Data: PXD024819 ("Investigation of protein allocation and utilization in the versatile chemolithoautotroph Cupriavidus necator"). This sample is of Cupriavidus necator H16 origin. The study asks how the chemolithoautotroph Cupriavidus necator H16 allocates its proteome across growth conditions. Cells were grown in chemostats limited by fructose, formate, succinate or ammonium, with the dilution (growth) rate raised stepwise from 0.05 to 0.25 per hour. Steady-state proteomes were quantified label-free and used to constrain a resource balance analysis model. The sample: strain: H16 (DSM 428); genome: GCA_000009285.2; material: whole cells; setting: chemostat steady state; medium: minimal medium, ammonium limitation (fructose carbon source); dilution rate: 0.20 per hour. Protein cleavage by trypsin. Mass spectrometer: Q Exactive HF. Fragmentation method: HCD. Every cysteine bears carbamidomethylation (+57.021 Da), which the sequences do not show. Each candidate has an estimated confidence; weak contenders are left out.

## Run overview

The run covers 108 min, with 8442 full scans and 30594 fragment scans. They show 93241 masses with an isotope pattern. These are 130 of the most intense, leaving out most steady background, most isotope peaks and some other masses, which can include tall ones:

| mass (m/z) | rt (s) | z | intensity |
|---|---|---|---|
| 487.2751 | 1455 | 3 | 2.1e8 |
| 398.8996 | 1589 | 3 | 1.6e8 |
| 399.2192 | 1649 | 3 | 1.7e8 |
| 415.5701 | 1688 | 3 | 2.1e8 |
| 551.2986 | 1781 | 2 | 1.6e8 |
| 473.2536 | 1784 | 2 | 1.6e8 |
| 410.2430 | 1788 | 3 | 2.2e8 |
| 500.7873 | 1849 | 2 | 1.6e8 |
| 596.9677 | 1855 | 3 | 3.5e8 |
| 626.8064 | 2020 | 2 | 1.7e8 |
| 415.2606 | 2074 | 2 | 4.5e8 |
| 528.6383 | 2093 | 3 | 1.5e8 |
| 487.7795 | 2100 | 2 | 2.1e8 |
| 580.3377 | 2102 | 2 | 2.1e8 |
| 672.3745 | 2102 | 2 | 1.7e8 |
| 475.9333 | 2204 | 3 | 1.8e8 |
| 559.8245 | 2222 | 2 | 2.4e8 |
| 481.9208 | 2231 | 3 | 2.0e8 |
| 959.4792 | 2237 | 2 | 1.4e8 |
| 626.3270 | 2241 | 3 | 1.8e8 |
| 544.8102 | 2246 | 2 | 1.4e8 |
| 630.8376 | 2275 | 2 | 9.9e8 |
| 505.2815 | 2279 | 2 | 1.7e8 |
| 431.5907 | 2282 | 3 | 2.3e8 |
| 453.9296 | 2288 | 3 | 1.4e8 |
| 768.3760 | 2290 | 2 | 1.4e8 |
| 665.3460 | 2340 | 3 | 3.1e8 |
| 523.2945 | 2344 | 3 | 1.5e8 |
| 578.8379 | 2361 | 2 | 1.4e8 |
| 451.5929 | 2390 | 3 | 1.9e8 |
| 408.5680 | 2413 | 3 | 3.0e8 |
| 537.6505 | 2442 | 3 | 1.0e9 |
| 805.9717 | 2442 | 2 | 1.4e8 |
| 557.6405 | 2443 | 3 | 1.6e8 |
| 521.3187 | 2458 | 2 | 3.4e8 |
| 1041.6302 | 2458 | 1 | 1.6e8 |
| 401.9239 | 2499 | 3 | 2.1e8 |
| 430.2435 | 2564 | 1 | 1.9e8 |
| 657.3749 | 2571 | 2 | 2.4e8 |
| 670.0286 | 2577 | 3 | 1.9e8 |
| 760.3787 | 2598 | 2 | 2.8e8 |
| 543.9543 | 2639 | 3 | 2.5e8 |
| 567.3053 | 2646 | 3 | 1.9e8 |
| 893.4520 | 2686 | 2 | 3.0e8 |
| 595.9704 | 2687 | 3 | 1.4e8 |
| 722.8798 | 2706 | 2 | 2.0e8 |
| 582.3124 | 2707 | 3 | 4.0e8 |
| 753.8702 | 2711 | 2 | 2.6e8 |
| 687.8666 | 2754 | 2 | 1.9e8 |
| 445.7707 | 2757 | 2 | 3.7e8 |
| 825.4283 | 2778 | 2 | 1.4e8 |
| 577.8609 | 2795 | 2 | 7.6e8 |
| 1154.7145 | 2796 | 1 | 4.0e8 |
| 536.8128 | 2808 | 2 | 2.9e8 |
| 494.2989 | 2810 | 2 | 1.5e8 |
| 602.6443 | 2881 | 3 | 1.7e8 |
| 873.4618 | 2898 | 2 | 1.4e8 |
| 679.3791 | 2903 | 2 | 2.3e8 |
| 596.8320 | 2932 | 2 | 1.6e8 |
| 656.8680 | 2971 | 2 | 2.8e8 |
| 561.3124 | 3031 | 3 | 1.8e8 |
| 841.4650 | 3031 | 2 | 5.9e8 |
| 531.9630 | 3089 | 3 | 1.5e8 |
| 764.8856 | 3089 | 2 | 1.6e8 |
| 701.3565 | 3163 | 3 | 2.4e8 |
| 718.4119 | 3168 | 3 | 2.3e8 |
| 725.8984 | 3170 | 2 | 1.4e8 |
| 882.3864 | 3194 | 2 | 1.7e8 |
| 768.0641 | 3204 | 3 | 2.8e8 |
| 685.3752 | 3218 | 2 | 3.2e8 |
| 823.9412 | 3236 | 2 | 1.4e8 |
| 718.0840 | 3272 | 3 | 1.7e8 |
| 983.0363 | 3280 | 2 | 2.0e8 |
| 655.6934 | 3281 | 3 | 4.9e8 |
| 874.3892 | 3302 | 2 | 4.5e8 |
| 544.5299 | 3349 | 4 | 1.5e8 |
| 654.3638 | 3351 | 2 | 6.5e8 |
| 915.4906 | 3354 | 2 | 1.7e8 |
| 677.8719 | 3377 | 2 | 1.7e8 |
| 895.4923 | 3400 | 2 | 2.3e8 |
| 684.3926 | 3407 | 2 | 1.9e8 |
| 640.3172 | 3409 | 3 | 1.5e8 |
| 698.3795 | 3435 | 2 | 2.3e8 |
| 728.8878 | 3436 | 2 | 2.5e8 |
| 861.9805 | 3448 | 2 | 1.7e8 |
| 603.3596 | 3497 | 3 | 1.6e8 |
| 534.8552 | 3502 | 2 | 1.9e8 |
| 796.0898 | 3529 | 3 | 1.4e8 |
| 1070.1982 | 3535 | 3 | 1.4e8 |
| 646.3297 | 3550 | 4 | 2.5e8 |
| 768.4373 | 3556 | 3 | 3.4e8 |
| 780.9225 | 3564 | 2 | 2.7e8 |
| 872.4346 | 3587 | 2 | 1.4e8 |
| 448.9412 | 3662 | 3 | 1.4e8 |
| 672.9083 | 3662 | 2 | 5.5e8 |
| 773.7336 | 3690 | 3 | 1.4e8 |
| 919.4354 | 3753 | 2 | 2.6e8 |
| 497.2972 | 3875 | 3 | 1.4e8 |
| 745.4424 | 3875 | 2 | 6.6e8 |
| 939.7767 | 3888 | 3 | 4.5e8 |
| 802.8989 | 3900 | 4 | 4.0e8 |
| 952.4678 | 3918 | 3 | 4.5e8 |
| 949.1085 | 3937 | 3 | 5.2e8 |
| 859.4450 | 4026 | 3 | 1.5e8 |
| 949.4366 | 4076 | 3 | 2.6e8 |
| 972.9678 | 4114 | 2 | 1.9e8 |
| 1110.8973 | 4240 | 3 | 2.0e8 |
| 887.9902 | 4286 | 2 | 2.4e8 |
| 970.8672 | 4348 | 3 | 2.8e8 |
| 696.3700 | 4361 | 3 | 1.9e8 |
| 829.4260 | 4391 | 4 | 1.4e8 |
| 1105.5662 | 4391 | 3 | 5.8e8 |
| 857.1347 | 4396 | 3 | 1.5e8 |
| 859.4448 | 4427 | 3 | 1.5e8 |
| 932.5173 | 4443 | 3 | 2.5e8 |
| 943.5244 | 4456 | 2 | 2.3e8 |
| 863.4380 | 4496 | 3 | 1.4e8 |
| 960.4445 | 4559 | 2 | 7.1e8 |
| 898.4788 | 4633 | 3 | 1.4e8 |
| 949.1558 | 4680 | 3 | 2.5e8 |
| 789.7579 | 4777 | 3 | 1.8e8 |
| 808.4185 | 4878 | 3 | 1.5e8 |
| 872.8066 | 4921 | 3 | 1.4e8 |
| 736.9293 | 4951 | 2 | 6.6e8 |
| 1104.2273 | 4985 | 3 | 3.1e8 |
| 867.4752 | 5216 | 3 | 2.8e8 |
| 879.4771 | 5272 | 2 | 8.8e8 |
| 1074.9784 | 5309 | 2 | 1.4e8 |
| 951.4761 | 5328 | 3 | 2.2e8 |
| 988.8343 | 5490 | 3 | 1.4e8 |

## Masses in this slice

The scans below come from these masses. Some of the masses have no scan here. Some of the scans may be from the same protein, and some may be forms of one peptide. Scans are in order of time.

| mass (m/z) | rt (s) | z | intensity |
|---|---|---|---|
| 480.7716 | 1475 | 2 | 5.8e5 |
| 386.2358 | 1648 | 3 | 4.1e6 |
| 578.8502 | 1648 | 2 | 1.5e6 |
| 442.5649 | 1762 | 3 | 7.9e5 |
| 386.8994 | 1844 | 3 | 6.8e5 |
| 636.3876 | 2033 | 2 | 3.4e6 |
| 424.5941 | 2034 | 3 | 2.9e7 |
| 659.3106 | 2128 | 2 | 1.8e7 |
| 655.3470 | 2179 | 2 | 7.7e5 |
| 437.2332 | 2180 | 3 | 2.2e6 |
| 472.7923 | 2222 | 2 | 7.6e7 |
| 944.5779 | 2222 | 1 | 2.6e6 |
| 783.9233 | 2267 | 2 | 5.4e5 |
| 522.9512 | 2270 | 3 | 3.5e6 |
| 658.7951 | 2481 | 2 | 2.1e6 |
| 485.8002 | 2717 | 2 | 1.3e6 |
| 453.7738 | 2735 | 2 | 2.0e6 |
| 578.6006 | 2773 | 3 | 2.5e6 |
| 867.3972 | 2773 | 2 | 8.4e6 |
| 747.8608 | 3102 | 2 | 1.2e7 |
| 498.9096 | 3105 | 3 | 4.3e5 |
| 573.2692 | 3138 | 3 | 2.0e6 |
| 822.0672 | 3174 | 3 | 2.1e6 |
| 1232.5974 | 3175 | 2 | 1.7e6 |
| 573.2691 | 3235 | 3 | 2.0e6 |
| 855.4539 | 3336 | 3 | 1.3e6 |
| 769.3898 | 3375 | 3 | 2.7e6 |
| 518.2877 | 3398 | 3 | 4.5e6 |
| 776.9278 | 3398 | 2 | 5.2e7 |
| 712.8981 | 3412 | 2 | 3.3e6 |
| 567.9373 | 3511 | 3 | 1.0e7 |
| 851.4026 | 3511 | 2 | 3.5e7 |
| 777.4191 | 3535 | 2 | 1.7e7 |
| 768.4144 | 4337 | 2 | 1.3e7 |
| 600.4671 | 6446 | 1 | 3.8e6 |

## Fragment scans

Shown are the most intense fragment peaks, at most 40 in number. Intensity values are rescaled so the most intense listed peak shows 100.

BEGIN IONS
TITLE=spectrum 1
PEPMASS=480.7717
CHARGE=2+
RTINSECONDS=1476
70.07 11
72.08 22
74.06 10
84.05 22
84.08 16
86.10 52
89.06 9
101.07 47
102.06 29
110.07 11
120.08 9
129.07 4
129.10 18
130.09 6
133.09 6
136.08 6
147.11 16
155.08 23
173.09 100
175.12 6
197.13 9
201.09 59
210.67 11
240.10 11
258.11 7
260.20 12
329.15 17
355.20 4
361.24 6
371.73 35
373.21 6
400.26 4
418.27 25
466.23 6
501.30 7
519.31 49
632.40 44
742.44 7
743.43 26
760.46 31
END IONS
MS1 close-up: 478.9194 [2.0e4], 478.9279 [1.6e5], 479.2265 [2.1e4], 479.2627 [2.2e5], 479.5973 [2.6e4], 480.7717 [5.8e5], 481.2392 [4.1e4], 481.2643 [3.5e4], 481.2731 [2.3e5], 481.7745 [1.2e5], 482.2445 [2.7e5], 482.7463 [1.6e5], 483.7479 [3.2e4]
Proposed sequence: AEQLTGTLK
Estimated confidence: 99%
Marked peaks: 147.11 is y1+, 260.20 is y2+, 361.24 is y3+, 418.27 is y4+, 519.31 is y5+, 632.40 is y6+, 760.46 is y7+, 201.09 is b2+, 329.15 is b3+, 129.10 is y1-H2O+, 130.09 is y1-NH3+, 400.26 is y4-H2O+, 501.30 is y5-H2O+, 742.44 is y7-H2O+, 743.43 is y7-NH3+, 371.73 is y7-H2O++, 173.09 is a2+, 240.10 is int(EQ-H2O), 258.11 is int(EQ), 373.21 is int(LTGT), 74.06 is Imm-T, 84.05 is Imm-E-H2O, 84.08 is Imm-K-NH3, 86.10 is Imm-L/I, 101.07 is Imm-Q, 102.06 is Imm-E

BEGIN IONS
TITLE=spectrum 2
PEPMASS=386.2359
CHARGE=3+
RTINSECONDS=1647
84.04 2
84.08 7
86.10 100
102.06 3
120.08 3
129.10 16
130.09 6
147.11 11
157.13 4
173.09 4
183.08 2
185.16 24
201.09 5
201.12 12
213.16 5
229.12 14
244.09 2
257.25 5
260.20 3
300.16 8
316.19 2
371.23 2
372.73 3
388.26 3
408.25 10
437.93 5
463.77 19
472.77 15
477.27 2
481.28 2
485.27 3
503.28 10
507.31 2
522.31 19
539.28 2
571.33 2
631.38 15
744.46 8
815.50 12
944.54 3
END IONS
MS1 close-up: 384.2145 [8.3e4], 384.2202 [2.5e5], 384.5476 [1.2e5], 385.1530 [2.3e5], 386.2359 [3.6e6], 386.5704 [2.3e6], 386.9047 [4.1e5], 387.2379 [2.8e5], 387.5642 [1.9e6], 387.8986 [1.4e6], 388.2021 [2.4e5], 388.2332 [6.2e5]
Proposed sequence: IVEAIKDQLK
Estimated confidence: 99%
Marked peaks: 147.11 is y1+, 260.20 is y2+, 388.26 is y3+, 503.28 is y4+, 631.38 is y5+, 316.19 is y5++, 744.46 is y6+, 372.73 is y6++, 815.50 is y7+, 408.25 is y7++, 944.54 is y8+, 472.77 is y8++, 522.31 is y9++, 213.16 is b2+, 129.10 is y1-H2O+, 130.09 is y1-NH3+, 371.23 is y3-NH3+, 485.27 is y4-H2O+, 463.77 is y8-H2O++, 185.16 is a2+, 173.09 is int(EA-CO), 183.08 is int(EA-H2O), 201.09 is int(EA), 201.12 is int(VE-CO), 229.12 is int(VE), 244.09 is int(DQ), 300.16 is int(VEA), 84.04 is Imm-E-H2O, 84.08 is Imm-K-NH3, 86.10 is Imm-L/I, 102.06 is Imm-E

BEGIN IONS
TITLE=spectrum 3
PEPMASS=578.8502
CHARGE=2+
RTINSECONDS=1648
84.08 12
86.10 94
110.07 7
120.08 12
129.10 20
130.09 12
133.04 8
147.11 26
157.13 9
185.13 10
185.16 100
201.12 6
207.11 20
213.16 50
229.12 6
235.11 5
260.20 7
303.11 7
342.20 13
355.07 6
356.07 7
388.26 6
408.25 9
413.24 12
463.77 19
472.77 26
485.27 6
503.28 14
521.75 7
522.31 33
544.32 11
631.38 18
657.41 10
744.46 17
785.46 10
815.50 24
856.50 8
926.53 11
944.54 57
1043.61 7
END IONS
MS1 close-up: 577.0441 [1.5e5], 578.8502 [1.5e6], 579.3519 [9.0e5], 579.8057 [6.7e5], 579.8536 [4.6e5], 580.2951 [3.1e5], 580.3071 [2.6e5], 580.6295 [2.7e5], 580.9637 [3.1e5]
Same neutral mass as scan 2, in a different charge state and at about the same time. The peaks in common include that scan's y4+, y5+, y6+, y7+, y7++, y8+, y8++ and y9++.
Proposed sequence: IVEAIKDQLK
Estimated confidence: 99%
Marked peaks: 147.11 is y1+, 260.20 is y2+, 388.26 is y3+, 503.28 is y4+, 631.38 is y5+, 744.46 is y6+, 815.50 is y7+, 408.25 is y7++, 944.54 is y8+, 472.77 is y8++, 1043.61 is y9+, 522.31 is y9++, 213.16 is b2+, 342.20 is b3+, 413.24 is b4+, 129.10 is y1-H2O+, 130.09 is y1-NH3+, 485.27 is y4-H2O+, 926.53 is y8-H2O+, 463.77 is y8-H2O++, 185.16 is a2+, 157.13 is int(AI-CO), 185.13 is int(AI), 201.12 is int(VE-CO), 229.12 is int(VE), 84.08 is Imm-K-NH3, 86.10 is Imm-L/I
Likely also present: AACAQLAGAGIR, charge 2, m/z 579.81; its peaks: 303.11 is b3+, 544.32 is y6+, 657.41 is y7+, 785.46 is y8+, 856.50 is y9+

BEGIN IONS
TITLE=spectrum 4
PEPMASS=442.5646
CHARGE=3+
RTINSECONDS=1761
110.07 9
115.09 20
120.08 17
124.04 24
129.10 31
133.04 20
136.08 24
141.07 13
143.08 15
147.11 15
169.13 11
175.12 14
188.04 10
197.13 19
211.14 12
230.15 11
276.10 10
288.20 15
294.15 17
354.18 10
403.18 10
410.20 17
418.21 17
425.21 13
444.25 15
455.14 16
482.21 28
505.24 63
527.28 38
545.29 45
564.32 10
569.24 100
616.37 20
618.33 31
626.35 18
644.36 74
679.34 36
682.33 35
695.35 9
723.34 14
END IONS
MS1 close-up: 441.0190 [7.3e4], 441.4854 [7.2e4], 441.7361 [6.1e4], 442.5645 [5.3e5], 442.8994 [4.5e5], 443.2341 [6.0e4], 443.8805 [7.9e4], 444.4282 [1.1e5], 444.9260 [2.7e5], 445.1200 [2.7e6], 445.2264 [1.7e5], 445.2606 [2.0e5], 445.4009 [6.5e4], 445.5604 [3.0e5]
Proposed sequence: KLSDTVISGMM[+15.9949]K
Estimated confidence: 90%
Not ruled out: KLSDTVISGM[+15.9949]MK 5%
The doubt is over which residue is modified.
Marked peaks (best match): 147.11 is y1+, 294.15 is y2+, 482.21 is y4+, 569.24 is y5+, 682.33 is y6+, 444.25 is b4+, 545.29 is b5+, 644.36 is b6+, 129.10 is y1-H2O+, 230.15 is y2-CH4SO+, 418.21 is y4-CH4SO+, 505.24 is y5-CH4SO+, 618.33 is y6-CH4SO+, 527.28 is b5-H2O+, 626.35 is b6-H2O+, 616.37 is a6+, 276.10 is int(SGM), 403.18 is int(SDTV)

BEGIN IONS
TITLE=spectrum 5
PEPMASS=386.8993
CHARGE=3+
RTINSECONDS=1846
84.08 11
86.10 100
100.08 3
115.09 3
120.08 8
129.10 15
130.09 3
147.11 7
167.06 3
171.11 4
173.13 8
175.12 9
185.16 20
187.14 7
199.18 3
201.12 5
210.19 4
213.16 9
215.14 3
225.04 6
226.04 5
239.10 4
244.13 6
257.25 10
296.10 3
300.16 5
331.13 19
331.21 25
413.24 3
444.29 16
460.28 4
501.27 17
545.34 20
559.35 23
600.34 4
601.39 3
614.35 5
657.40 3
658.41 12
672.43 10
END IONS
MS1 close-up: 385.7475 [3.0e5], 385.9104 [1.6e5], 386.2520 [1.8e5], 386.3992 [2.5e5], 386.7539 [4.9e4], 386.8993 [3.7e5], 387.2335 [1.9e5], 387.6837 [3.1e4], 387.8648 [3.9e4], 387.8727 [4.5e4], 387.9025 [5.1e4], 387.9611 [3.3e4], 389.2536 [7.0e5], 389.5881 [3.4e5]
Proposed sequence: KDTGVITLGVR
Estimated confidence: 99%
Marked peaks: 175.12 is y1+, 331.21 is y3+, 444.29 is y4+, 545.34 is y5+, 244.13 is b2+, 501.27 is b5+, 614.35 is b6+, 171.11 is int(LG), 185.16 is int(VI-CO), 187.14 is int(IT-CO), 213.16 is int(VI), 215.14 is int(IT), 84.08 is Imm-K-NH3, 86.10 is Imm-L/I

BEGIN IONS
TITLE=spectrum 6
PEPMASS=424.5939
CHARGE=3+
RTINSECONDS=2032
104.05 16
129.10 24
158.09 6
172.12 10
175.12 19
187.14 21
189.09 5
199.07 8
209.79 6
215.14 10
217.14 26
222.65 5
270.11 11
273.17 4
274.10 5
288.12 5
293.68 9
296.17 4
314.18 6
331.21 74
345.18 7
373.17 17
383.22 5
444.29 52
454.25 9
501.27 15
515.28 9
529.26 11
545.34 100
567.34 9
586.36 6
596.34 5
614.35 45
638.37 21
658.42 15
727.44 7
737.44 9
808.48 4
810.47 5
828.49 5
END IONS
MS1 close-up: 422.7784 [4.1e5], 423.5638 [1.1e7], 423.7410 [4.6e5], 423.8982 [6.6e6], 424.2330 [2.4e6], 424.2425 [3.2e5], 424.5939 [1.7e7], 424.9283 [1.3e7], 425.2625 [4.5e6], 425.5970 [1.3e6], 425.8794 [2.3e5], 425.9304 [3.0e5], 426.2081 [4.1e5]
Against scan 5, this peptide measures about 113.08 Da heavier. Shared peaks include scan 5's y1+, y3+, y4+ and y5+. Moved by the same mass: that scan's b5+ to 614.35 (b6+ here), b6+ to 727.44 (b7+ here).
Proposed sequence: IKDTGVITLGVR
Estimated confidence: 98%
Marked peaks: 175.12 is y1+, 331.21 is y3+, 444.29 is y4+, 222.65 is y4++, 545.34 is y5+, 273.17 is y5++, 658.42 is y6+, 515.28 is b5+, 614.35 is b6+, 727.44 is b7+, 828.49 is b8+, 158.09 is y1-NH3+, 314.18 is y3-NH3+, 596.34 is b6-H2O+, 810.47 is b8-H2O+, 586.36 is a6+, 187.14 is int(IT-CO), 215.14 is int(IT), 274.10 is int(DTG), 345.18 is int(KDT), 373.17 is int(DTGV)
Likely also present: MLDTAVALAHAR, charge 3, m/z 423.56; its peaks: 383.22 is y3+, 454.25 is y4+, 567.34 is y5+, 638.37 is y6+, 737.44 is y7+, 808.48 is y8+

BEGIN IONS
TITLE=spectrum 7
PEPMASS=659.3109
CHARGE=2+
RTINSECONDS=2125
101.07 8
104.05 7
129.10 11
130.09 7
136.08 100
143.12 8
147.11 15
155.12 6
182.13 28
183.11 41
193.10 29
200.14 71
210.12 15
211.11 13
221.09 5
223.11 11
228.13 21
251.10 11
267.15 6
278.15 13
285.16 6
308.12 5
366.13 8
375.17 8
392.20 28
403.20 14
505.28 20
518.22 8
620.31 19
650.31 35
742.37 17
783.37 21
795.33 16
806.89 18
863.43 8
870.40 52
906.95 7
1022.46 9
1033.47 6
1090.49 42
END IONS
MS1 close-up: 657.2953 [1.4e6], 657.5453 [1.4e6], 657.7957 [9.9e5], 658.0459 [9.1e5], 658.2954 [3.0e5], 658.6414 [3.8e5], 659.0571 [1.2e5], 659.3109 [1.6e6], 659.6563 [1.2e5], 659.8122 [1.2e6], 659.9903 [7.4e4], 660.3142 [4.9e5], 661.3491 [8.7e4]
Proposed sequence: QVGYSYDINMK
Estimated confidence: 99%
Marked peaks: 147.11 is y1+, 278.15 is y2+, 392.20 is y3+, 505.28 is y4+, 620.31 is y5+, 783.37 is y6+, 870.40 is y7+, 1033.47 is y8+, 1090.49 is y9+, 228.13 is b2+, 285.16 is b3+, 129.10 is y1-H2O+, 130.09 is y1-NH3+, 375.17 is y3-NH3+, 210.12 is b2-H2O+, 211.11 is b2-NH3+, 267.15 is b3-H2O+, 518.22 is b5-NH3+, 795.33 is b7-H2O+, 1022.46 is b9-H2O+, 101.07 is a1+, 200.14 is a2+, 650.31 is precursor-H2O++, 193.10 is int(GY-CO), 221.09 is int(GY), 223.11 is int(YS-CO), 251.10 is int(YS), 308.12 is int(GYS), 366.13 is int(SYD), 104.05 is Imm-M, 136.08 is Imm-Y

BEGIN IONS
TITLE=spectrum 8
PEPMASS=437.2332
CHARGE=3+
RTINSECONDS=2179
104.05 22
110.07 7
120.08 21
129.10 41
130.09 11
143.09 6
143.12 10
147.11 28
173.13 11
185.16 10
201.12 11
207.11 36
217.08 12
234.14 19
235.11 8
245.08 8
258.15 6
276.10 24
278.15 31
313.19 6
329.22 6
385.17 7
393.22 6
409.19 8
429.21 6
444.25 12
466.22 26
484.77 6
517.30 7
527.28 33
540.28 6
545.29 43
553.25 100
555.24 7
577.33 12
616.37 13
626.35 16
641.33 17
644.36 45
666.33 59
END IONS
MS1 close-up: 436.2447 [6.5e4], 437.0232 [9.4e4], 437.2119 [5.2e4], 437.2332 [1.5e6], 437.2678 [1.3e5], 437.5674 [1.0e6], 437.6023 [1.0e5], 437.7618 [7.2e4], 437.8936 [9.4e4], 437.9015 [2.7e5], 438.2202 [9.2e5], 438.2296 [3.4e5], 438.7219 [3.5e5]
Relative to scan 4, this peptide measures about 15.99 Da lighter. Shared peaks include scan 4's b4+, b5+, b6+ and y1+. Shifted by that mass: scan 4's y2+ to 278.15, y4+ to 466.22, y5+ to 553.25, y6+ to 666.33.
Proposed sequence: KLSDTVISGMMK
Estimated confidence: 99%
Marked peaks: 147.11 is y1+, 278.15 is y2+, 409.19 is y3+, 466.22 is y4+, 553.25 is y5+, 666.33 is y6+, 329.22 is b3+, 444.25 is b4+, 545.29 is b5+, 644.36 is b6+, 129.10 is y1-H2O+, 130.09 is y1-NH3+, 527.28 is b5-H2O+, 626.35 is b6-H2O+, 517.30 is a5+, 616.37 is a6+, 173.13 is int(LS-CO), 201.12 is int(LS), 217.08 is int(DT), 258.15 is int(ISG), 276.10 is int(SGM), 104.05 is Imm-M

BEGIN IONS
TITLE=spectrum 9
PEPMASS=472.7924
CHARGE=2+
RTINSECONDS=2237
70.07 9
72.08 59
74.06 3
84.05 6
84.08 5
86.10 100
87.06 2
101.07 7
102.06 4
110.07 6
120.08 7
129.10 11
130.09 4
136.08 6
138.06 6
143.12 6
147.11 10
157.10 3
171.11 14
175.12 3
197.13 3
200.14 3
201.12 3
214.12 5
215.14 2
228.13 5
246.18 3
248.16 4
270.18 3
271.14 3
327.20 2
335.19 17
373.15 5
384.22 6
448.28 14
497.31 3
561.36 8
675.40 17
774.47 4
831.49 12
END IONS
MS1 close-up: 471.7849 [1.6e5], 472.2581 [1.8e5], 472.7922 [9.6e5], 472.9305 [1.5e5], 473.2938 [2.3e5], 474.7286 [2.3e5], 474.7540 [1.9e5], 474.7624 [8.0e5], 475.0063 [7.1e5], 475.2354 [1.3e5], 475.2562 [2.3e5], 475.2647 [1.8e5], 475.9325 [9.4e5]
Proposed sequence: LGVNIISTK
Estimated confidence: 99%
Marked peaks: 147.11 is y1+, 248.16 is y2+, 335.19 is y3+, 448.28 is y4+, 561.36 is y5+, 675.40 is y6+, 774.47 is y7+, 831.49 is y8+, 171.11 is b2+, 270.18 is b3+, 384.22 is b4+, 497.31 is b5+, 129.10 is y1-H2O+, 130.09 is y1-NH3+, 143.12 is a2+, 157.10 is int(GV), 200.14 is int(NI-CO), 201.12 is int(IS), 214.12 is int(VN), 228.13 is int(NI), 271.14 is int(GVN), 327.20 is int(VNI), 72.08 is Imm-V, 74.06 is Imm-T, 84.08 is Imm-K-NH3, 86.10 is Imm-L/I, 87.06 is Imm-N

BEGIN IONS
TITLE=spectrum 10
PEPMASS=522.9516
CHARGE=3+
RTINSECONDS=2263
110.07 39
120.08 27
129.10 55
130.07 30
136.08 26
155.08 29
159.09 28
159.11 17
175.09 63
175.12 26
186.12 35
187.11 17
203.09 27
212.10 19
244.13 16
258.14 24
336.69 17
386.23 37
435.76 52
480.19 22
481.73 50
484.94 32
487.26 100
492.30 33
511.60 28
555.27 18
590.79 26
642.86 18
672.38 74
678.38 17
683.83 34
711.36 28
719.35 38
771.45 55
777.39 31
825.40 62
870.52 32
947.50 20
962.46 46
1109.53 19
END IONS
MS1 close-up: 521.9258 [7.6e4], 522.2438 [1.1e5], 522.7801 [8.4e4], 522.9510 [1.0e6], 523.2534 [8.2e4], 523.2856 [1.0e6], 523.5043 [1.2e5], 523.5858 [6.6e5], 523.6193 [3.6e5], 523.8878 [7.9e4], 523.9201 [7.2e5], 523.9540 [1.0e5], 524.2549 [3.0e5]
Proposed sequence: NPADWIVVGKPQSR
Estimated confidence: 99%
Marked peaks: 175.12 is y1+, 487.26 is y4+, 244.13 is y4++, 672.38 is y6+, 336.69 is y6++, 771.45 is y7+, 386.23 is y7++, 870.52 is y8+, 435.76 is y8++, 492.30 is y9++, 642.86 is y11++, 678.38 is y12++, 484.94 is y13+++, 212.10 is b2+, 159.09 is Imm-W

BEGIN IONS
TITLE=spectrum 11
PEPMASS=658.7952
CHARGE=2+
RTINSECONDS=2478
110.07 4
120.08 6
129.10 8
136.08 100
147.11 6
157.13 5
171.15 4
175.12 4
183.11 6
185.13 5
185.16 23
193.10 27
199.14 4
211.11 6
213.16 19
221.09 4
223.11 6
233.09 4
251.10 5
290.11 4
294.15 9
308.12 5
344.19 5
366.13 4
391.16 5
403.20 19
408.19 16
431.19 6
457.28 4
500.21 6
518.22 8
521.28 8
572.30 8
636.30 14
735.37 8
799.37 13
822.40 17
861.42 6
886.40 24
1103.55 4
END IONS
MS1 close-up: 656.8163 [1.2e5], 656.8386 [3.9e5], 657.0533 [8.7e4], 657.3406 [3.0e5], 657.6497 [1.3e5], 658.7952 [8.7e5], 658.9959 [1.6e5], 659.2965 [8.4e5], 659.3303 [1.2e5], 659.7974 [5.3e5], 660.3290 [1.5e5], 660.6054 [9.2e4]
Proposed sequence: [-17.0265]-QVGYSYDINM[+15.9949]K
Estimated confidence: 99%
Marked peaks: 147.11 is y1+, 294.15 is y2+, 408.19 is y3+, 521.28 is y4+, 636.30 is y5+, 799.37 is y6+, 886.40 is y7+, 211.11 is b2+, 431.19 is b4+, 518.22 is b5+, 129.10 is y1-H2O+, 344.19 is y3-CH4SO+, 391.16 is y3-NH3+, 457.28 is y4-CH4SO+, 572.30 is y5-CH4SO+, 735.37 is y6-CH4SO+, 822.40 is y7-CH4SO+, 193.10 is b2-H2O+, 251.10 is b3-NH3+, 500.21 is b5-H2O+, 183.11 is a2+, 403.20 is a4+, 221.09 is int(GY), 290.11 is int(GYS-H2O), 308.12 is int(GYS), 366.13 is int(SYD), 136.08 is Imm-Y

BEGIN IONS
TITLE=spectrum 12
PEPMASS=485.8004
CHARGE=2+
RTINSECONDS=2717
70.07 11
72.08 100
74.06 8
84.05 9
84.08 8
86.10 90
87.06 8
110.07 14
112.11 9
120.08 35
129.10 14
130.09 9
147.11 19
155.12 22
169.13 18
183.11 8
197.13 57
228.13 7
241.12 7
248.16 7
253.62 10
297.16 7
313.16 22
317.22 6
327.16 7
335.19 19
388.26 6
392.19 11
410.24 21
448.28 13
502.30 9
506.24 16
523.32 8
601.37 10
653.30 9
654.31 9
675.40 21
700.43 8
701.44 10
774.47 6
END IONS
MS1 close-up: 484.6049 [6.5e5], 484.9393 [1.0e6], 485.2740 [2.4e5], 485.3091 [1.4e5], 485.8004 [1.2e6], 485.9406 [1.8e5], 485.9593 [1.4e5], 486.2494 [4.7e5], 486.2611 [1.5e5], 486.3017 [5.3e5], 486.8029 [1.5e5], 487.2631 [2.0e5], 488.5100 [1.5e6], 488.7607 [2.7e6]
Against scan 9, the neutral mass is about 26.02 Da heavier. Recurring here: that scan's y1+, y2+, y3+, y4+, y6+ and y7+. Shifted by that mass: scan 9's b2+ to 197.13, b4+ to 410.24, b5+ to 523.32.
Proposed sequence: [+26.0157]-LGVNIISTK
Estimated confidence: 90%
Marked peaks: 147.11 is y1+, 248.16 is y2+, 335.19 is y3+, 448.28 is y4+, 675.40 is y6+, 774.47 is y7+, 197.13 is b2+, 410.24 is b4+, 523.32 is b5+, 129.10 is y1-H2O+, 130.09 is y1-NH3+, 112.11 is a1+, 169.13 is a2+, 228.13 is int(NI), 72.08 is Imm-V, 74.06 is Imm-T, 84.08 is Imm-K-NH3, 86.10 is Imm-L/I, 87.06 is Imm-N

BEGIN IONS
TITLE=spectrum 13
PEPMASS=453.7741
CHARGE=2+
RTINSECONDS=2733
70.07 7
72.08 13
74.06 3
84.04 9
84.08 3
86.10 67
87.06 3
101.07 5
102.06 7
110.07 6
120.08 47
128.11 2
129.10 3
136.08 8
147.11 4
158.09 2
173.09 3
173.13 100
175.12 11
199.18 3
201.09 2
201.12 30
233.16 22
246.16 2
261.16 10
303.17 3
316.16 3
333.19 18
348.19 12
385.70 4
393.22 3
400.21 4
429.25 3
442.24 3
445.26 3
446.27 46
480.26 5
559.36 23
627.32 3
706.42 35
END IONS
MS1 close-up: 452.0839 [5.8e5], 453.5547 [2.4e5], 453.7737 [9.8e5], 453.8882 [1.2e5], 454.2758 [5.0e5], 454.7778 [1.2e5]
Proposed sequence: SIFIIGTR
Estimated confidence: 99%
Marked peaks: 175.12 is y1+, 333.19 is y3+, 446.27 is y4+, 559.36 is y5+, 706.42 is y6+, 201.12 is b2+, 348.19 is b3+, 158.09 is y1-NH3+, 316.16 is y3-NH3+, 429.25 is y4-NH3+, 173.13 is a2+, 445.26 is precursor-NH3++, 233.16 is int(IF-CO), 261.16 is int(IF), 74.06 is Imm-T, 86.10 is Imm-L/I, 120.08 is Imm-F

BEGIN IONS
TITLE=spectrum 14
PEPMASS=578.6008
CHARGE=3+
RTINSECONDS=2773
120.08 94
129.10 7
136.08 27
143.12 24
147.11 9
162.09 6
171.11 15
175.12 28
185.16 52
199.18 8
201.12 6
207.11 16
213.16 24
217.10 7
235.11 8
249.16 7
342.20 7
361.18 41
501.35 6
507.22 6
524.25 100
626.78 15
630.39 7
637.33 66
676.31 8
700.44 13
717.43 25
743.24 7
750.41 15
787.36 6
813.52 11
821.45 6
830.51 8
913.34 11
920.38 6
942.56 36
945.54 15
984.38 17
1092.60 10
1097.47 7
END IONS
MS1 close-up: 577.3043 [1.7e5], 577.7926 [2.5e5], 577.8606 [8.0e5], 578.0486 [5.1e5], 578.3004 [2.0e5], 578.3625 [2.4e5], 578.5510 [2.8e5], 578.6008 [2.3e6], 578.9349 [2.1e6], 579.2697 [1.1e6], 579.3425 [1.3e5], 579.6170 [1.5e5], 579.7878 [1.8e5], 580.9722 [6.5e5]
Proposed sequence: AVAFM[+15.9949]M[+15.9949]DDALLYGER
Estimated confidence: 99%
Marked peaks: 175.12 is y1+, 361.18 is y3+, 524.25 is y4+, 637.33 is y5+, 750.41 is y6+, 821.45 is y7+, 171.11 is b2+, 913.34 is b8+, 984.38 is b9+, 1097.47 is b10+, 507.22 is y4-NH3+, 920.38 is b9-CH4SO+, 143.12 is a2+, 120.08 is Imm-F, 136.08 is Imm-Y
Likely also present: LVELNLQVVK, charge 2, m/z 577.86; its peaks: 147.11 is y1+, 213.16 is b2+, 342.20 is b3+, 700.44 is y6+, 813.52 is y7+, 942.56 is y8+

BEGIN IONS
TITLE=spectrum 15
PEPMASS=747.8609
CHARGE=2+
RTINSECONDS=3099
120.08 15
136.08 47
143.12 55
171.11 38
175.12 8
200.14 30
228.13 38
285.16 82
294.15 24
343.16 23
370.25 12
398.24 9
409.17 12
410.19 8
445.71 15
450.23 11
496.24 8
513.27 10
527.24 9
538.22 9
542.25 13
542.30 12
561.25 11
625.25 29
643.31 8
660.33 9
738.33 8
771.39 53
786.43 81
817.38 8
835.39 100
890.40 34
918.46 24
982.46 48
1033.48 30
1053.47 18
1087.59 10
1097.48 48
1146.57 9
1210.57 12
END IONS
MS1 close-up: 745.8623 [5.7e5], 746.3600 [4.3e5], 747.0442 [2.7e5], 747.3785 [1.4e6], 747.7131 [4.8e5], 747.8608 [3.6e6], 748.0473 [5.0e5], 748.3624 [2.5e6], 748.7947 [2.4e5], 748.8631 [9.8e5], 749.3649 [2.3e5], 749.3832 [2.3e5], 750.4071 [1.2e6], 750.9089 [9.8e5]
Proposed sequence: GLNLDFPLSEDM[+15.9949]K
Estimated confidence: 99%
Marked peaks: 294.15 is y2+, 409.17 is y3+, 538.22 is y4+, 625.25 is y5+, 738.33 is y6+, 835.39 is y7+, 982.46 is y8+, 1097.48 is y9+, 1210.57 is y10+, 171.11 is b2+, 285.16 is b3+, 398.24 is b4+, 513.27 is b5+, 660.33 is b6+, 561.25 is y5-CH4SO+, 771.39 is y7-CH4SO+, 817.38 is y7-H2O+, 918.46 is y8-CH4SO+, 1033.48 is y9-CH4SO+, 1146.57 is y10-CH4SO+, 496.24 is b5-NH3+, 643.31 is b6-NH3+, 143.12 is a2+, 370.25 is a4+, 200.14 is int(LN-CO), 228.13 is int(LN), 343.16 is int(NLD), 542.25 is int(PLSED), 120.08 is Imm-F

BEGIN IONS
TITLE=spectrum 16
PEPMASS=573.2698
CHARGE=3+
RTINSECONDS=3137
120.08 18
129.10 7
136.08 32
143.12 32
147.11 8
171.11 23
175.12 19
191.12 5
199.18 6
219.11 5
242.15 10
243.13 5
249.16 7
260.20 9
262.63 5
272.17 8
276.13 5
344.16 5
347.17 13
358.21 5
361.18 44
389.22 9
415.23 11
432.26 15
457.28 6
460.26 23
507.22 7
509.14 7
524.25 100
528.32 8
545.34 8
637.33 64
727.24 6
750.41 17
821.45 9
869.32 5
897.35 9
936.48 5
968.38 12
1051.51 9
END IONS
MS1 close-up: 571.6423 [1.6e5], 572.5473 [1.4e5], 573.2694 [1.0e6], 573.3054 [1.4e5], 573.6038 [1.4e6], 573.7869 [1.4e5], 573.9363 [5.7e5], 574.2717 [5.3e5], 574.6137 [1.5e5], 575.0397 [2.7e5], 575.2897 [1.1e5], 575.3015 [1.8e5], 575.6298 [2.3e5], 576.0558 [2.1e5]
Compared with scan 14, the neutral mass is about 15.99 Da lighter. The peaks in common include scan 14's b2+, y1+, y3+, y4+, y5+, y6+ and y7+. Shifted by that mass: that scan's b8+ to 897.35, b9+ to 968.38.
Proposed sequence: AVAFMM[+15.9949]DDALLYGER
Estimated confidence: 55%
Not ruled out: AVAFM[+15.9949]MDDALLYGER 40%
The doubt is over which residue is modified.
Marked peaks (best match): 175.12 is y1+, 361.18 is y3+, 524.25 is y4+, 262.63 is y4++, 637.33 is y5+, 750.41 is y6+, 821.45 is y7+, 936.48 is y8+, 1051.51 is y9+, 171.11 is b2+, 242.15 is b3+, 389.22 is b4+, 897.35 is b8+, 968.38 is b9+, 344.16 is y3-NH3+, 507.22 is y4-NH3+, 143.12 is a2+, 191.12 is int(AF-CO), 219.11 is int(AF), 509.14 is int(MM[+15.9949]DD), 120.08 is Imm-F, 136.08 is Imm-Y

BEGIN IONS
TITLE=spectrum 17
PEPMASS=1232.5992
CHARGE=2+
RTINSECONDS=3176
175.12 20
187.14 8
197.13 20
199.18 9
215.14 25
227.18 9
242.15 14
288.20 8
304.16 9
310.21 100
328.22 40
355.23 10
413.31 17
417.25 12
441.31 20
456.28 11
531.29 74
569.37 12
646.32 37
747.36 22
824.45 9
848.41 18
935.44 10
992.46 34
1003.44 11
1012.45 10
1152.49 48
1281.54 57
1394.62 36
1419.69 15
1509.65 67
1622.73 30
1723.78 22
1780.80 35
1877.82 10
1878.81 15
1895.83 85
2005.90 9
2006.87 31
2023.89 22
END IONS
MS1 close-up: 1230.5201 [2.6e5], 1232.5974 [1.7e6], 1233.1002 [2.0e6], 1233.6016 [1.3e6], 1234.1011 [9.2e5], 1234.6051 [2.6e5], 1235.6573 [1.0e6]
Proposed sequence: ITLLQN[+0.9840]GTIDIECGSTTN[+0.9840]NLER
Estimated confidence: 95%
Marked peaks: 175.12 is y1+, 304.16 is y2+, 417.25 is y3+, 531.29 is y4+, 646.32 is y5+, 747.36 is y6+, 848.41 is y7+, 935.44 is y8+, 992.46 is y9+, 1152.49 is y10+, 1281.54 is y11+, 1394.62 is y12+, 1509.65 is y13+, 1622.73 is y14+, 1723.78 is y15+, 1780.80 is y16+, 1895.83 is y17+, 2023.89 is y18+, 1012.45 is y18++, 215.14 is b2+, 328.22 is b3+, 441.31 is b4+, 569.37 is b5+, 1877.82 is y17-H2O+, 1878.81 is y17-NH3+, 2006.87 is y18-NH3+, 1003.44 is y18-H2O++, 197.13 is b2-H2O+, 310.21 is b3-H2O+, 824.45 is b8-H2O+, 187.14 is a2+, 413.31 is a4+, 199.18 is int(LL-CO), 227.18 is int(LL), 242.15 is int(LQ), 355.23 is int(LLQ), 456.28 is int(TLLQ)

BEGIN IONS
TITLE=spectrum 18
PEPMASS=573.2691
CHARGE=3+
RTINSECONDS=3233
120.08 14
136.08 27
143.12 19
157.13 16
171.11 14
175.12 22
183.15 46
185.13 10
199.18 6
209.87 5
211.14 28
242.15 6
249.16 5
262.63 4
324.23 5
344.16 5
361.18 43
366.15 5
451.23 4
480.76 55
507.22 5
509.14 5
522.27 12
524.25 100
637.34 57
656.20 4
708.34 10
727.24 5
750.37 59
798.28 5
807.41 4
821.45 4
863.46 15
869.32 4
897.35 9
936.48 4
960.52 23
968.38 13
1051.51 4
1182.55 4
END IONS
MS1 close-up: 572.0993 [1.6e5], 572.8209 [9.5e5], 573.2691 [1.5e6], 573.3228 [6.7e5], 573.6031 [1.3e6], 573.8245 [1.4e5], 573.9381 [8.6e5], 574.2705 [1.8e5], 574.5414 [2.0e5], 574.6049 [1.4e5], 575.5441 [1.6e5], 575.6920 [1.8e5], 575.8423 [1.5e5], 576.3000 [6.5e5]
Against scan 14, the neutral mass is about 16.00 Da lighter. The peaks in common include scan 14's b2+, y1+, y3+, y4+, y5+ and y7+. Moved by the same mass: scan 14's b8+ to 897.35, b9+ to 968.38.
Proposed sequence: AVAFM[+15.9949]MDDALLYGER
Estimated confidence: 85%
Not ruled out: AVAFMM[+15.9949]DDALLYGER 15%
The doubt is over which residue is modified.
Marked peaks (best match): 175.12 is y1+, 361.18 is y3+, 524.25 is y4+, 262.63 is y4++, 637.34 is y5+, 821.45 is y7+, 936.48 is y8+, 1051.51 is y9+, 1182.55 is y10+, 171.11 is b2+, 242.15 is b3+, 897.35 is b8+, 968.38 is b9+, 344.16 is y3-NH3+, 507.22 is y4-NH3+, 143.12 is a2+, 157.13 is int(AL-CO), 185.13 is int(AL), 366.15 is int(AFM[+15.9949]), 509.14 is int(M[+15.9949]MDD), 120.08 is Imm-F, 136.08 is Imm-Y

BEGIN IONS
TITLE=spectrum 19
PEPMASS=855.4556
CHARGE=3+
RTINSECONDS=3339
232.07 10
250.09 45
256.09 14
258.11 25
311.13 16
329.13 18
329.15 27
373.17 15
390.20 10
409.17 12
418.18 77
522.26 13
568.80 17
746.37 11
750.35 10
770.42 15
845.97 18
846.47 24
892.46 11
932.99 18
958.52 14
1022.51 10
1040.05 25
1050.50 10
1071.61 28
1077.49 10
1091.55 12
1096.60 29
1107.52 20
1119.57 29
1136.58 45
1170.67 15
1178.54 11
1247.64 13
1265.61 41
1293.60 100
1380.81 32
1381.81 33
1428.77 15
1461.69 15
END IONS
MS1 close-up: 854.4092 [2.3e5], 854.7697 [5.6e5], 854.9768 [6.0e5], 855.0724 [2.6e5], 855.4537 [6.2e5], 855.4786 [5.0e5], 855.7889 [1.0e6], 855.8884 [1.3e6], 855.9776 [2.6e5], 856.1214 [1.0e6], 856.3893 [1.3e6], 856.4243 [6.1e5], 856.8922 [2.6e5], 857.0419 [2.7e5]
Proposed sequence: DTGVITLGVRESSIPFNYNLGGVR
Estimated confidence: 60%
Marked peaks: 892.46 is y8+, 1136.58 is y10+, 568.80 is y10++, 932.99 is y17++, 1040.05 is y19++, 1096.60 is y20++, 373.17 is b4+, 1428.77 is b14+, 1022.51 is y9-NH3+, 1119.57 is y10-NH3+, 256.09 is b3-H2O+
Likely also present: QEAPLVLEQVLVENK, charge 2, m/z 854.98; its peaks: 258.11 is b2+, 329.15 is b3+, 390.20 is y3+, 958.52 is y8+, 1071.61 is y9+, 1170.67 is y10+, 1380.81 is y12+

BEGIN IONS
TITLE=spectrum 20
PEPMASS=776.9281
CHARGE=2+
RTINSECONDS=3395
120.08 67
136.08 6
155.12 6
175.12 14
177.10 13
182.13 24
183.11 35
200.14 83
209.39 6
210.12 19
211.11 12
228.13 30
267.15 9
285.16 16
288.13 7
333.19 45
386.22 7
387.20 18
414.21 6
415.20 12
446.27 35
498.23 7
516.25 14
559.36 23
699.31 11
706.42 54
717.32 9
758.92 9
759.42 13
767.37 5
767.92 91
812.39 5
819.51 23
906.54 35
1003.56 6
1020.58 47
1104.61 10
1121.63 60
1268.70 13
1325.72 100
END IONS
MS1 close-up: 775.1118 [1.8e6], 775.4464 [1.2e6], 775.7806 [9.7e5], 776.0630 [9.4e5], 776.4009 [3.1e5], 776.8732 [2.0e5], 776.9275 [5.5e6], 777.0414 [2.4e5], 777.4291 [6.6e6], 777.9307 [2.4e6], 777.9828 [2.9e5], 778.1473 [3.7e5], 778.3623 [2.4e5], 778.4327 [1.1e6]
Compared with scan 13, the neutral mass is about 646.31 Da heavier. The peaks in common include that scan's y1+, y3+, y4+, y5+ and y6+.
Proposed sequence: QVGFTNSIFIIGTR
Estimated confidence: 99%
Marked peaks: 175.12 is y1+, 333.19 is y3+, 446.27 is y4+, 559.36 is y5+, 706.42 is y6+, 819.51 is y7+, 906.54 is y8+, 1020.58 is y9+, 1121.63 is y10+, 1268.70 is y11+, 1325.72 is y12+, 228.13 is b2+, 285.16 is b3+, 1003.56 is y9-NH3+, 1104.61 is y10-NH3+, 210.12 is b2-H2O+, 211.11 is b2-NH3+, 267.15 is b3-H2O+, 414.21 is b4-H2O+, 415.20 is b4-NH3+, 516.25 is b5-NH3+, 717.32 is b7-NH3+, 200.14 is a2+, 767.92 is precursor-H2O++, 120.08 is Imm-F

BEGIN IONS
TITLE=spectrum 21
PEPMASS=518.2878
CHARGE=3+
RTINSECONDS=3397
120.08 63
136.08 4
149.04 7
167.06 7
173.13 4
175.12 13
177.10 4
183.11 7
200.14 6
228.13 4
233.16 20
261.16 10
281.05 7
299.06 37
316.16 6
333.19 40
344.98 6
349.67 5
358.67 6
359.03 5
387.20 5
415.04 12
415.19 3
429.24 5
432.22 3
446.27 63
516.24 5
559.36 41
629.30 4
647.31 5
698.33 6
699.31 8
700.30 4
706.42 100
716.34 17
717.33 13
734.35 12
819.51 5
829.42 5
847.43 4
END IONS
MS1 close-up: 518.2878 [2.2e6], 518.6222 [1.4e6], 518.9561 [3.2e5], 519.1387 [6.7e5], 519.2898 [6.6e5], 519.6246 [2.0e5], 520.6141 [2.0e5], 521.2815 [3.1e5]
The same neutral mass as scan 20, in a different charge state and at about the same time. The peaks in common include scan 20's b2+, y1+, y3+, y4+, y5+, y6+ and y7+.
Proposed sequence: QVGFTNSIFIIGTR
Estimated confidence: 99%
Marked peaks: 175.12 is y1+, 333.19 is y3+, 446.27 is y4+, 559.36 is y5+, 706.42 is y6+, 819.51 is y7+, 228.13 is b2+, 432.22 is b4+, 647.31 is b6+, 734.35 is b7+, 847.43 is b8+, 316.16 is y3-NH3+, 429.24 is y4-NH3+, 415.19 is b4-NH3+, 516.24 is b5-NH3+, 629.30 is b6-H2O+, 716.34 is b7-H2O+, 717.33 is b7-NH3+, 829.42 is b8-H2O+, 200.14 is a2+, 233.16 is int(IF-CO), 261.16 is int(IF), 120.08 is Imm-F

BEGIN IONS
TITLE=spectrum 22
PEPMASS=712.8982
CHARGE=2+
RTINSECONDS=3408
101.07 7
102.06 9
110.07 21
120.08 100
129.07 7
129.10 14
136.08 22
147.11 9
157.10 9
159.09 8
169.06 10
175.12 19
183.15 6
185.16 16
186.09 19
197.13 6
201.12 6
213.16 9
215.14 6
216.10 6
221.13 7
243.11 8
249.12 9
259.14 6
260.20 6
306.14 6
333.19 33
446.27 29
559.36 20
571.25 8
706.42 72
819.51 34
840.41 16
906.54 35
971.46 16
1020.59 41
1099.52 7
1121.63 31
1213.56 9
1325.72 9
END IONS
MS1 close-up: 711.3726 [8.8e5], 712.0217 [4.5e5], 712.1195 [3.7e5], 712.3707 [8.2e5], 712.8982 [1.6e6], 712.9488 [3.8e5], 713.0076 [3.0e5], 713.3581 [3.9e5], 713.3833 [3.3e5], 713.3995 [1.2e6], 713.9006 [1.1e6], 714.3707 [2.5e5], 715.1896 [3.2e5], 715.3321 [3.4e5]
Compared with scan 21, this peptide measures about 128.06 Da lighter. The peaks in common include scan 21's y1+, y3+, y4+, y5+, y6+ and y7+.
Proposed sequence: VGFTNSIFIIGTR
Estimated confidence: 99%
Marked peaks: 175.12 is y1+, 333.19 is y3+, 446.27 is y4+, 559.36 is y5+, 706.42 is y6+, 819.51 is y7+, 906.54 is y8+, 1020.59 is y9+, 1121.63 is y10+, 1325.72 is y12+, 157.10 is b2+, 129.10 is a2+, 201.12 is int(SI), 216.10 is int(TN), 221.13 is int(FT-CO), 249.12 is int(FT), 306.14 is int(GFT), 120.08 is Imm-F

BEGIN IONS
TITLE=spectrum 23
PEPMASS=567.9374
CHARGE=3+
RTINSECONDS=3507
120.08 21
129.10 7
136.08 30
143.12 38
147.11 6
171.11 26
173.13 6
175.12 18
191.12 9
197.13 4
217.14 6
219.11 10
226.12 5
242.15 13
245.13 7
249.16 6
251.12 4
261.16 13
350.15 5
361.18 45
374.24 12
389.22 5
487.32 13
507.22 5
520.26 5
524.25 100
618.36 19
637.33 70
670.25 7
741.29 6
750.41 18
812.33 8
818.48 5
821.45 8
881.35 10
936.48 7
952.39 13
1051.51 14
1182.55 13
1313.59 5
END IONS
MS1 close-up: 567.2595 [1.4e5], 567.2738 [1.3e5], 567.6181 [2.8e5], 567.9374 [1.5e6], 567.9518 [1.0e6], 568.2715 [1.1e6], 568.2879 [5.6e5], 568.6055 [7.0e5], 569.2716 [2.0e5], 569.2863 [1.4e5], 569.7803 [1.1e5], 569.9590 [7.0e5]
Compared with scan 18, the neutral mass is about 16.00 Da lighter. Shared peaks include scan 18's y1+, y3+, y4+, y5+, y7+, y8+, y9+ and y10+. Shifted by that mass: that scan's b8+ to 881.35, b9+ to 952.39.
Proposed sequence: AVAFMMDDALLYGER
Estimated confidence: 99%
Marked peaks: 175.12 is y1+, 361.18 is y3+, 524.25 is y4+, 637.33 is y5+, 750.41 is y6+, 821.45 is y7+, 936.48 is y8+, 1051.51 is y9+, 1182.55 is y10+, 1313.59 is y11+, 171.11 is b2+, 242.15 is b3+, 389.22 is b4+, 520.26 is b5+, 881.35 is b8+, 952.39 is b9+, 507.22 is y4-NH3+, 143.12 is a2+, 191.12 is int(AF-CO), 219.11 is int(AF), 350.15 is int(AFM), 120.08 is Imm-F, 136.08 is Imm-Y

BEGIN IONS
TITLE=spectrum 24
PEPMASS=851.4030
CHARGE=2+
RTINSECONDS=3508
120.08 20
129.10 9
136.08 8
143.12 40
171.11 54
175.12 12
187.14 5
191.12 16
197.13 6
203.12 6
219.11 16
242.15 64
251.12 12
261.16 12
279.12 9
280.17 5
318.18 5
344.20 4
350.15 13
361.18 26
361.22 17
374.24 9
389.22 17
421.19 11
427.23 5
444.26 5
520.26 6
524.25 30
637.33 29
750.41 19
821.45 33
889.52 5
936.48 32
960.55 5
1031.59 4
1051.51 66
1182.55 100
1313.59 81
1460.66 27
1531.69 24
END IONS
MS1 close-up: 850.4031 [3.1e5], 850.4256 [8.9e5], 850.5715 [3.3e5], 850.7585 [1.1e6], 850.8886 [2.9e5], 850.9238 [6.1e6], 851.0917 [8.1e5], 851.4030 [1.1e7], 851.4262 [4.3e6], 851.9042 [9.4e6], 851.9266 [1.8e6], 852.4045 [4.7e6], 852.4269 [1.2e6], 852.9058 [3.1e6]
Same neutral mass as scan 23, at another charge and at about the same time. Shared peaks include that scan's y4+, y5+, y6+, y7+, y8+, y9+, y10+ and y11+.
Proposed sequence: AVAFMMDDALLYGER
Estimated confidence: 99%
Marked peaks: 175.12 is y1+, 361.18 is y3+, 524.25 is y4+, 637.33 is y5+, 750.41 is y6+, 821.45 is y7+, 936.48 is y8+, 1051.51 is y9+, 1182.55 is y10+, 1313.59 is y11+, 1460.66 is y12+, 1531.69 is y13+, 171.11 is b2+, 242.15 is b3+, 389.22 is b4+, 520.26 is b5+, 143.12 is a2+, 361.22 is a4+, 191.12 is int(AF-CO), 219.11 is int(AF), 251.12 is int(FM-CO), 279.12 is int(FM), 318.18 is int(VAF), 350.15 is int(AFM), 120.08 is Imm-F, 136.08 is Imm-Y
Likely also present: YPDM[+15.9949]FAAASLMILNK, charge 2, m/z 850.92; its peaks: 261.16 is y2+, 374.24 is y3+, 889.52 is y8+, 960.55 is y9+, 1031.59 is y10+

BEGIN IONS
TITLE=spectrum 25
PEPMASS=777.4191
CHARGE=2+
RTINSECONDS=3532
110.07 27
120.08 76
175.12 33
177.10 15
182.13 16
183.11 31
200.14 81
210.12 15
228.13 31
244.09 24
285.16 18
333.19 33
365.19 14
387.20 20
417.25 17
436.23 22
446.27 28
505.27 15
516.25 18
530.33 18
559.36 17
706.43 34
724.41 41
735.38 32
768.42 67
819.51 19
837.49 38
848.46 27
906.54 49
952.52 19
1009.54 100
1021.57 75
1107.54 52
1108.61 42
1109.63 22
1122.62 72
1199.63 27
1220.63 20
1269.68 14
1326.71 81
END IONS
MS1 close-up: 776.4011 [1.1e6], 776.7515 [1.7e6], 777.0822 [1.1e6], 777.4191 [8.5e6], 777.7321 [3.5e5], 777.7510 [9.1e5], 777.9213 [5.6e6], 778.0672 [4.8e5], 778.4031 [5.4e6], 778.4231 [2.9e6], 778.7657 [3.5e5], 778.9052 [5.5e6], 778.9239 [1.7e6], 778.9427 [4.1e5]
Compared with scan 20, this peptide measures about 0.98 Da heavier. The peaks in common include that scan's b3+, y1+, y3+, y4+, y5+, y6+, y7+ and y8+. Shifted by that mass: that scan's y9+ to 1021.57, y10+ to 1122.62, y11+ to 1269.68, y12+ to 1326.71.
Proposed sequence: QVGFTN[+0.9840]SIFIIGTR
Estimated confidence: 99%
Marked peaks: 175.12 is y1+, 333.19 is y3+, 446.27 is y4+, 559.36 is y5+, 706.43 is y6+, 819.51 is y7+, 906.54 is y8+, 1021.57 is y9+, 1122.62 is y10+, 1269.68 is y11+, 1326.71 is y12+, 228.13 is b2+, 285.16 is b3+, 210.12 is b2-H2O+, 516.25 is b5-NH3+, 200.14 is a2+, 768.42 is precursor-H2O++, 120.08 is Imm-F

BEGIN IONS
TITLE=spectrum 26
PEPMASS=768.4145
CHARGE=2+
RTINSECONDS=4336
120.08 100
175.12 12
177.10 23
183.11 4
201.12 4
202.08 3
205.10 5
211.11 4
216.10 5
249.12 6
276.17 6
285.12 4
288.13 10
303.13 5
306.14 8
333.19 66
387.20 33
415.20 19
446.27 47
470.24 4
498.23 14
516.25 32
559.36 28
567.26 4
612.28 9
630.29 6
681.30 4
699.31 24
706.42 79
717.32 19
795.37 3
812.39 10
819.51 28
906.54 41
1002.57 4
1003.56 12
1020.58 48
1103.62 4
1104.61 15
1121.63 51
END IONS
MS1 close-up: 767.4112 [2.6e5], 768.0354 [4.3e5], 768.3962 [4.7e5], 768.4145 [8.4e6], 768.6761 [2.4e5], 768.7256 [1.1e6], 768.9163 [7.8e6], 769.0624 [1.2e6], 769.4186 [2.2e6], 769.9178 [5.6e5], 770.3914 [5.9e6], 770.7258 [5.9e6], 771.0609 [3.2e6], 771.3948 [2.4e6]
Against scan 21, this peptide measures about 17.03 Da lighter. Recurring here: that scan's y1+, y3+, y4+, y5+, y6+ and y7+. Moved by the same mass: scan 21's b2+ to 211.11, b4+ to 415.20, b6+ to 630.29, b7+ to 717.32.
Proposed sequence: [-17.0265]-QVGFTNSIFIIGTR
Estimated confidence: 99%
Marked peaks: 175.12 is y1+, 276.17 is y2+, 333.19 is y3+, 446.27 is y4+, 559.36 is y5+, 706.42 is y6+, 819.51 is y7+, 906.54 is y8+, 1020.58 is y9+, 1121.63 is y10+, 211.11 is b2+, 415.20 is b4+, 516.25 is b5+, 630.29 is b6+, 717.32 is b7+, 1002.57 is y9-H2O+, 1003.56 is y9-NH3+, 1103.62 is y10-H2O+, 1104.61 is y10-NH3+, 498.23 is b5-H2O+, 612.28 is b6-H2O+, 699.31 is b7-H2O+, 812.39 is b8-H2O+, 183.11 is a2+, 387.20 is a4+, 177.10 is int(GF-CO), 201.12 is int(SI), 202.08 is int(NS), 205.10 is int(GF), 216.10 is int(TN), 249.12 is int(FT), 285.12 is int(TNS-H2O), 288.13 is int(GFT-H2O), 303.13 is int(TNS), 306.14 is int(GFT), 120.08 is Imm-F

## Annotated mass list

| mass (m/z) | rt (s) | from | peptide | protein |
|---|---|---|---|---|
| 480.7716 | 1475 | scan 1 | AEQLTGTLK | ABC-type transporter, periplasmic component: PAAT family (Q0KEE9) |
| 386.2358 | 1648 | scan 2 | IVEAIKDQLK | ABC-type transporter, periplasmic component: PAAT family (Q0KEE9) |
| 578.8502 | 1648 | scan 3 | IVEAIKDQLK | ABC-type transporter, periplasmic component: PAAT family (Q0KEE9) |
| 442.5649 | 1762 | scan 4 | KLSDTVISGMM[+15.9949]K (site uncertain) | ABC-type transporter, periplasmic component: PAAT family (Q0KEE9) |
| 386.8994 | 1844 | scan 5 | KDTGVITLGVR | ABC-type transporter, periplasmic component: PAAT family (Q0KEE9) |
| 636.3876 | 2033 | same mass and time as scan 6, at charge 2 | IKDTGVITLGVR | ABC-type transporter, periplasmic component: PAAT family (Q0KEE9) |
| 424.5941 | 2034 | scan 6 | IKDTGVITLGVR | ABC-type transporter, periplasmic component: PAAT family (Q0KEE9) |
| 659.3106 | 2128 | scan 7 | QVGYSYDINMK | ABC-type transporter, periplasmic component: PAAT family (Q0KEE9) |
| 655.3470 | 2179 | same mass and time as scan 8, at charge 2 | KLSDTVISGMMK | ABC-type transporter, periplasmic component: PAAT family (Q0KEE9) |
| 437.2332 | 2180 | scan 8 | KLSDTVISGMMK | ABC-type transporter, periplasmic component: PAAT family (Q0KEE9) |
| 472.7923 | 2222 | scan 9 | LGVNIISTK | ABC-type transporter, periplasmic component: PAAT family (Q0KEE9) |
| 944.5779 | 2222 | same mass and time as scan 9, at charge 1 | LGVNIISTK | ABC-type transporter, periplasmic component: PAAT family (Q0KEE9) |
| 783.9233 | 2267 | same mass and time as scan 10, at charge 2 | NPADWIVVGKPQSR | ABC-type transporter, periplasmic component: PAAT family (Q0KEE9) |
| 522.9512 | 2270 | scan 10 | NPADWIVVGKPQSR | ABC-type transporter, periplasmic component: PAAT family (Q0KEE9) |
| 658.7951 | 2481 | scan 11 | [-17.0265]-QVGYSYDINM[+15.9949]K | ABC-type transporter, periplasmic component: PAAT family (Q0KEE9) |
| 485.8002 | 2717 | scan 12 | [+26.0157]-LGVNIISTK | ABC-type transporter, periplasmic component: PAAT family (Q0KEE9) |
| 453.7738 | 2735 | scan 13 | SIFIIGTR | ABC-type transporter, periplasmic component: PAAT family (Q0KEE9) |
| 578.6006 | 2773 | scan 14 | AVAFM[+15.9949]M[+15.9949]DDALLYGER | ABC-type transporter, periplasmic component: PAAT family (Q0KEE9) |
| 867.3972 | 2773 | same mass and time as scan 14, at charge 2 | AVAFM[+15.9949]M[+15.9949]DDALLYGER | ABC-type transporter, periplasmic component: PAAT family (Q0KEE9) |
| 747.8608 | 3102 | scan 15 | GLNLDFPLSEDM[+15.9949]K | ABC-type transporter, periplasmic component: PAAT family (Q0KEE9) |
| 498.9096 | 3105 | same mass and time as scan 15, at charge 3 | GLNLDFPLSEDM[+15.9949]K | ABC-type transporter, periplasmic component: PAAT family (Q0KEE9) |
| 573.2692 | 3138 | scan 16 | AVAFMM[+15.9949]DDALLYGER (site uncertain) | ABC-type transporter, periplasmic component: PAAT family (Q0KEE9) |
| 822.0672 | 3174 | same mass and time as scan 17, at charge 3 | ITLLQN[+0.9840]GTIDIECGSTTN[+0.9840]NLER | ABC-type transporter, periplasmic component: PAAT family (Q0KEE9) |
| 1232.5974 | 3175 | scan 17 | ITLLQN[+0.9840]GTIDIECGSTTN[+0.9840]NLER | ABC-type transporter, periplasmic component: PAAT family (Q0KEE9) |
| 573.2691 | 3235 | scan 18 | AVAFM[+15.9949]MDDALLYGER (site uncertain) | ABC-type transporter, periplasmic component: PAAT family (Q0KEE9) |
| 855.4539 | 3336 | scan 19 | DTGVITLGVRESSIPFNYNLGGVR (uncertain) | ABC-type transporter, periplasmic component: PAAT family (Q0KEE9), if the peptide is right |
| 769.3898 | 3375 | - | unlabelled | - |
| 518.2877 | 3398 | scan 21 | QVGFTNSIFIIGTR | ABC-type transporter, periplasmic component: PAAT family (Q0KEE9) |
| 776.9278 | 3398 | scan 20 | QVGFTNSIFIIGTR | ABC-type transporter, periplasmic component: PAAT family (Q0KEE9) |
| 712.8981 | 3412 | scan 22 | VGFTNSIFIIGTR | ABC-type transporter, periplasmic component: PAAT family (Q0KEE9) |
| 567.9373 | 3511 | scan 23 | AVAFMMDDALLYGER | ABC-type transporter, periplasmic component: PAAT family (Q0KEE9) |
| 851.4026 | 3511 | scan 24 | AVAFMMDDALLYGER | ABC-type transporter, periplasmic component: PAAT family (Q0KEE9) |
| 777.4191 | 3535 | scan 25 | QVGFTN[+0.9840]SIFIIGTR | ABC-type transporter, periplasmic component: PAAT family (Q0KEE9) |
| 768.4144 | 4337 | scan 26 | [-17.0265]-QVGFTNSIFIIGTR | ABC-type transporter, periplasmic component: PAAT family (Q0KEE9) |
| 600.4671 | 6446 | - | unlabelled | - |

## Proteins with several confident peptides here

- Scans 1, 2, 3, 4, 5, 6, 7, 8, 9, 10, 11, 12, 13, 14, 15, 16, 17, 18, 20, 21, 22, 23, 24, 25 and 26: 14 peptides of ABC-type transporter, periplasmic component: PAAT family (H16_A0472, Q0KEE9). These scans cover residues 23-31, 33-44, 59-79, 96-117, 120-133, 174-182, 196-210, 215-228, 244-255 and 275-287 of its 299 residues. Scan 19 may belong here too.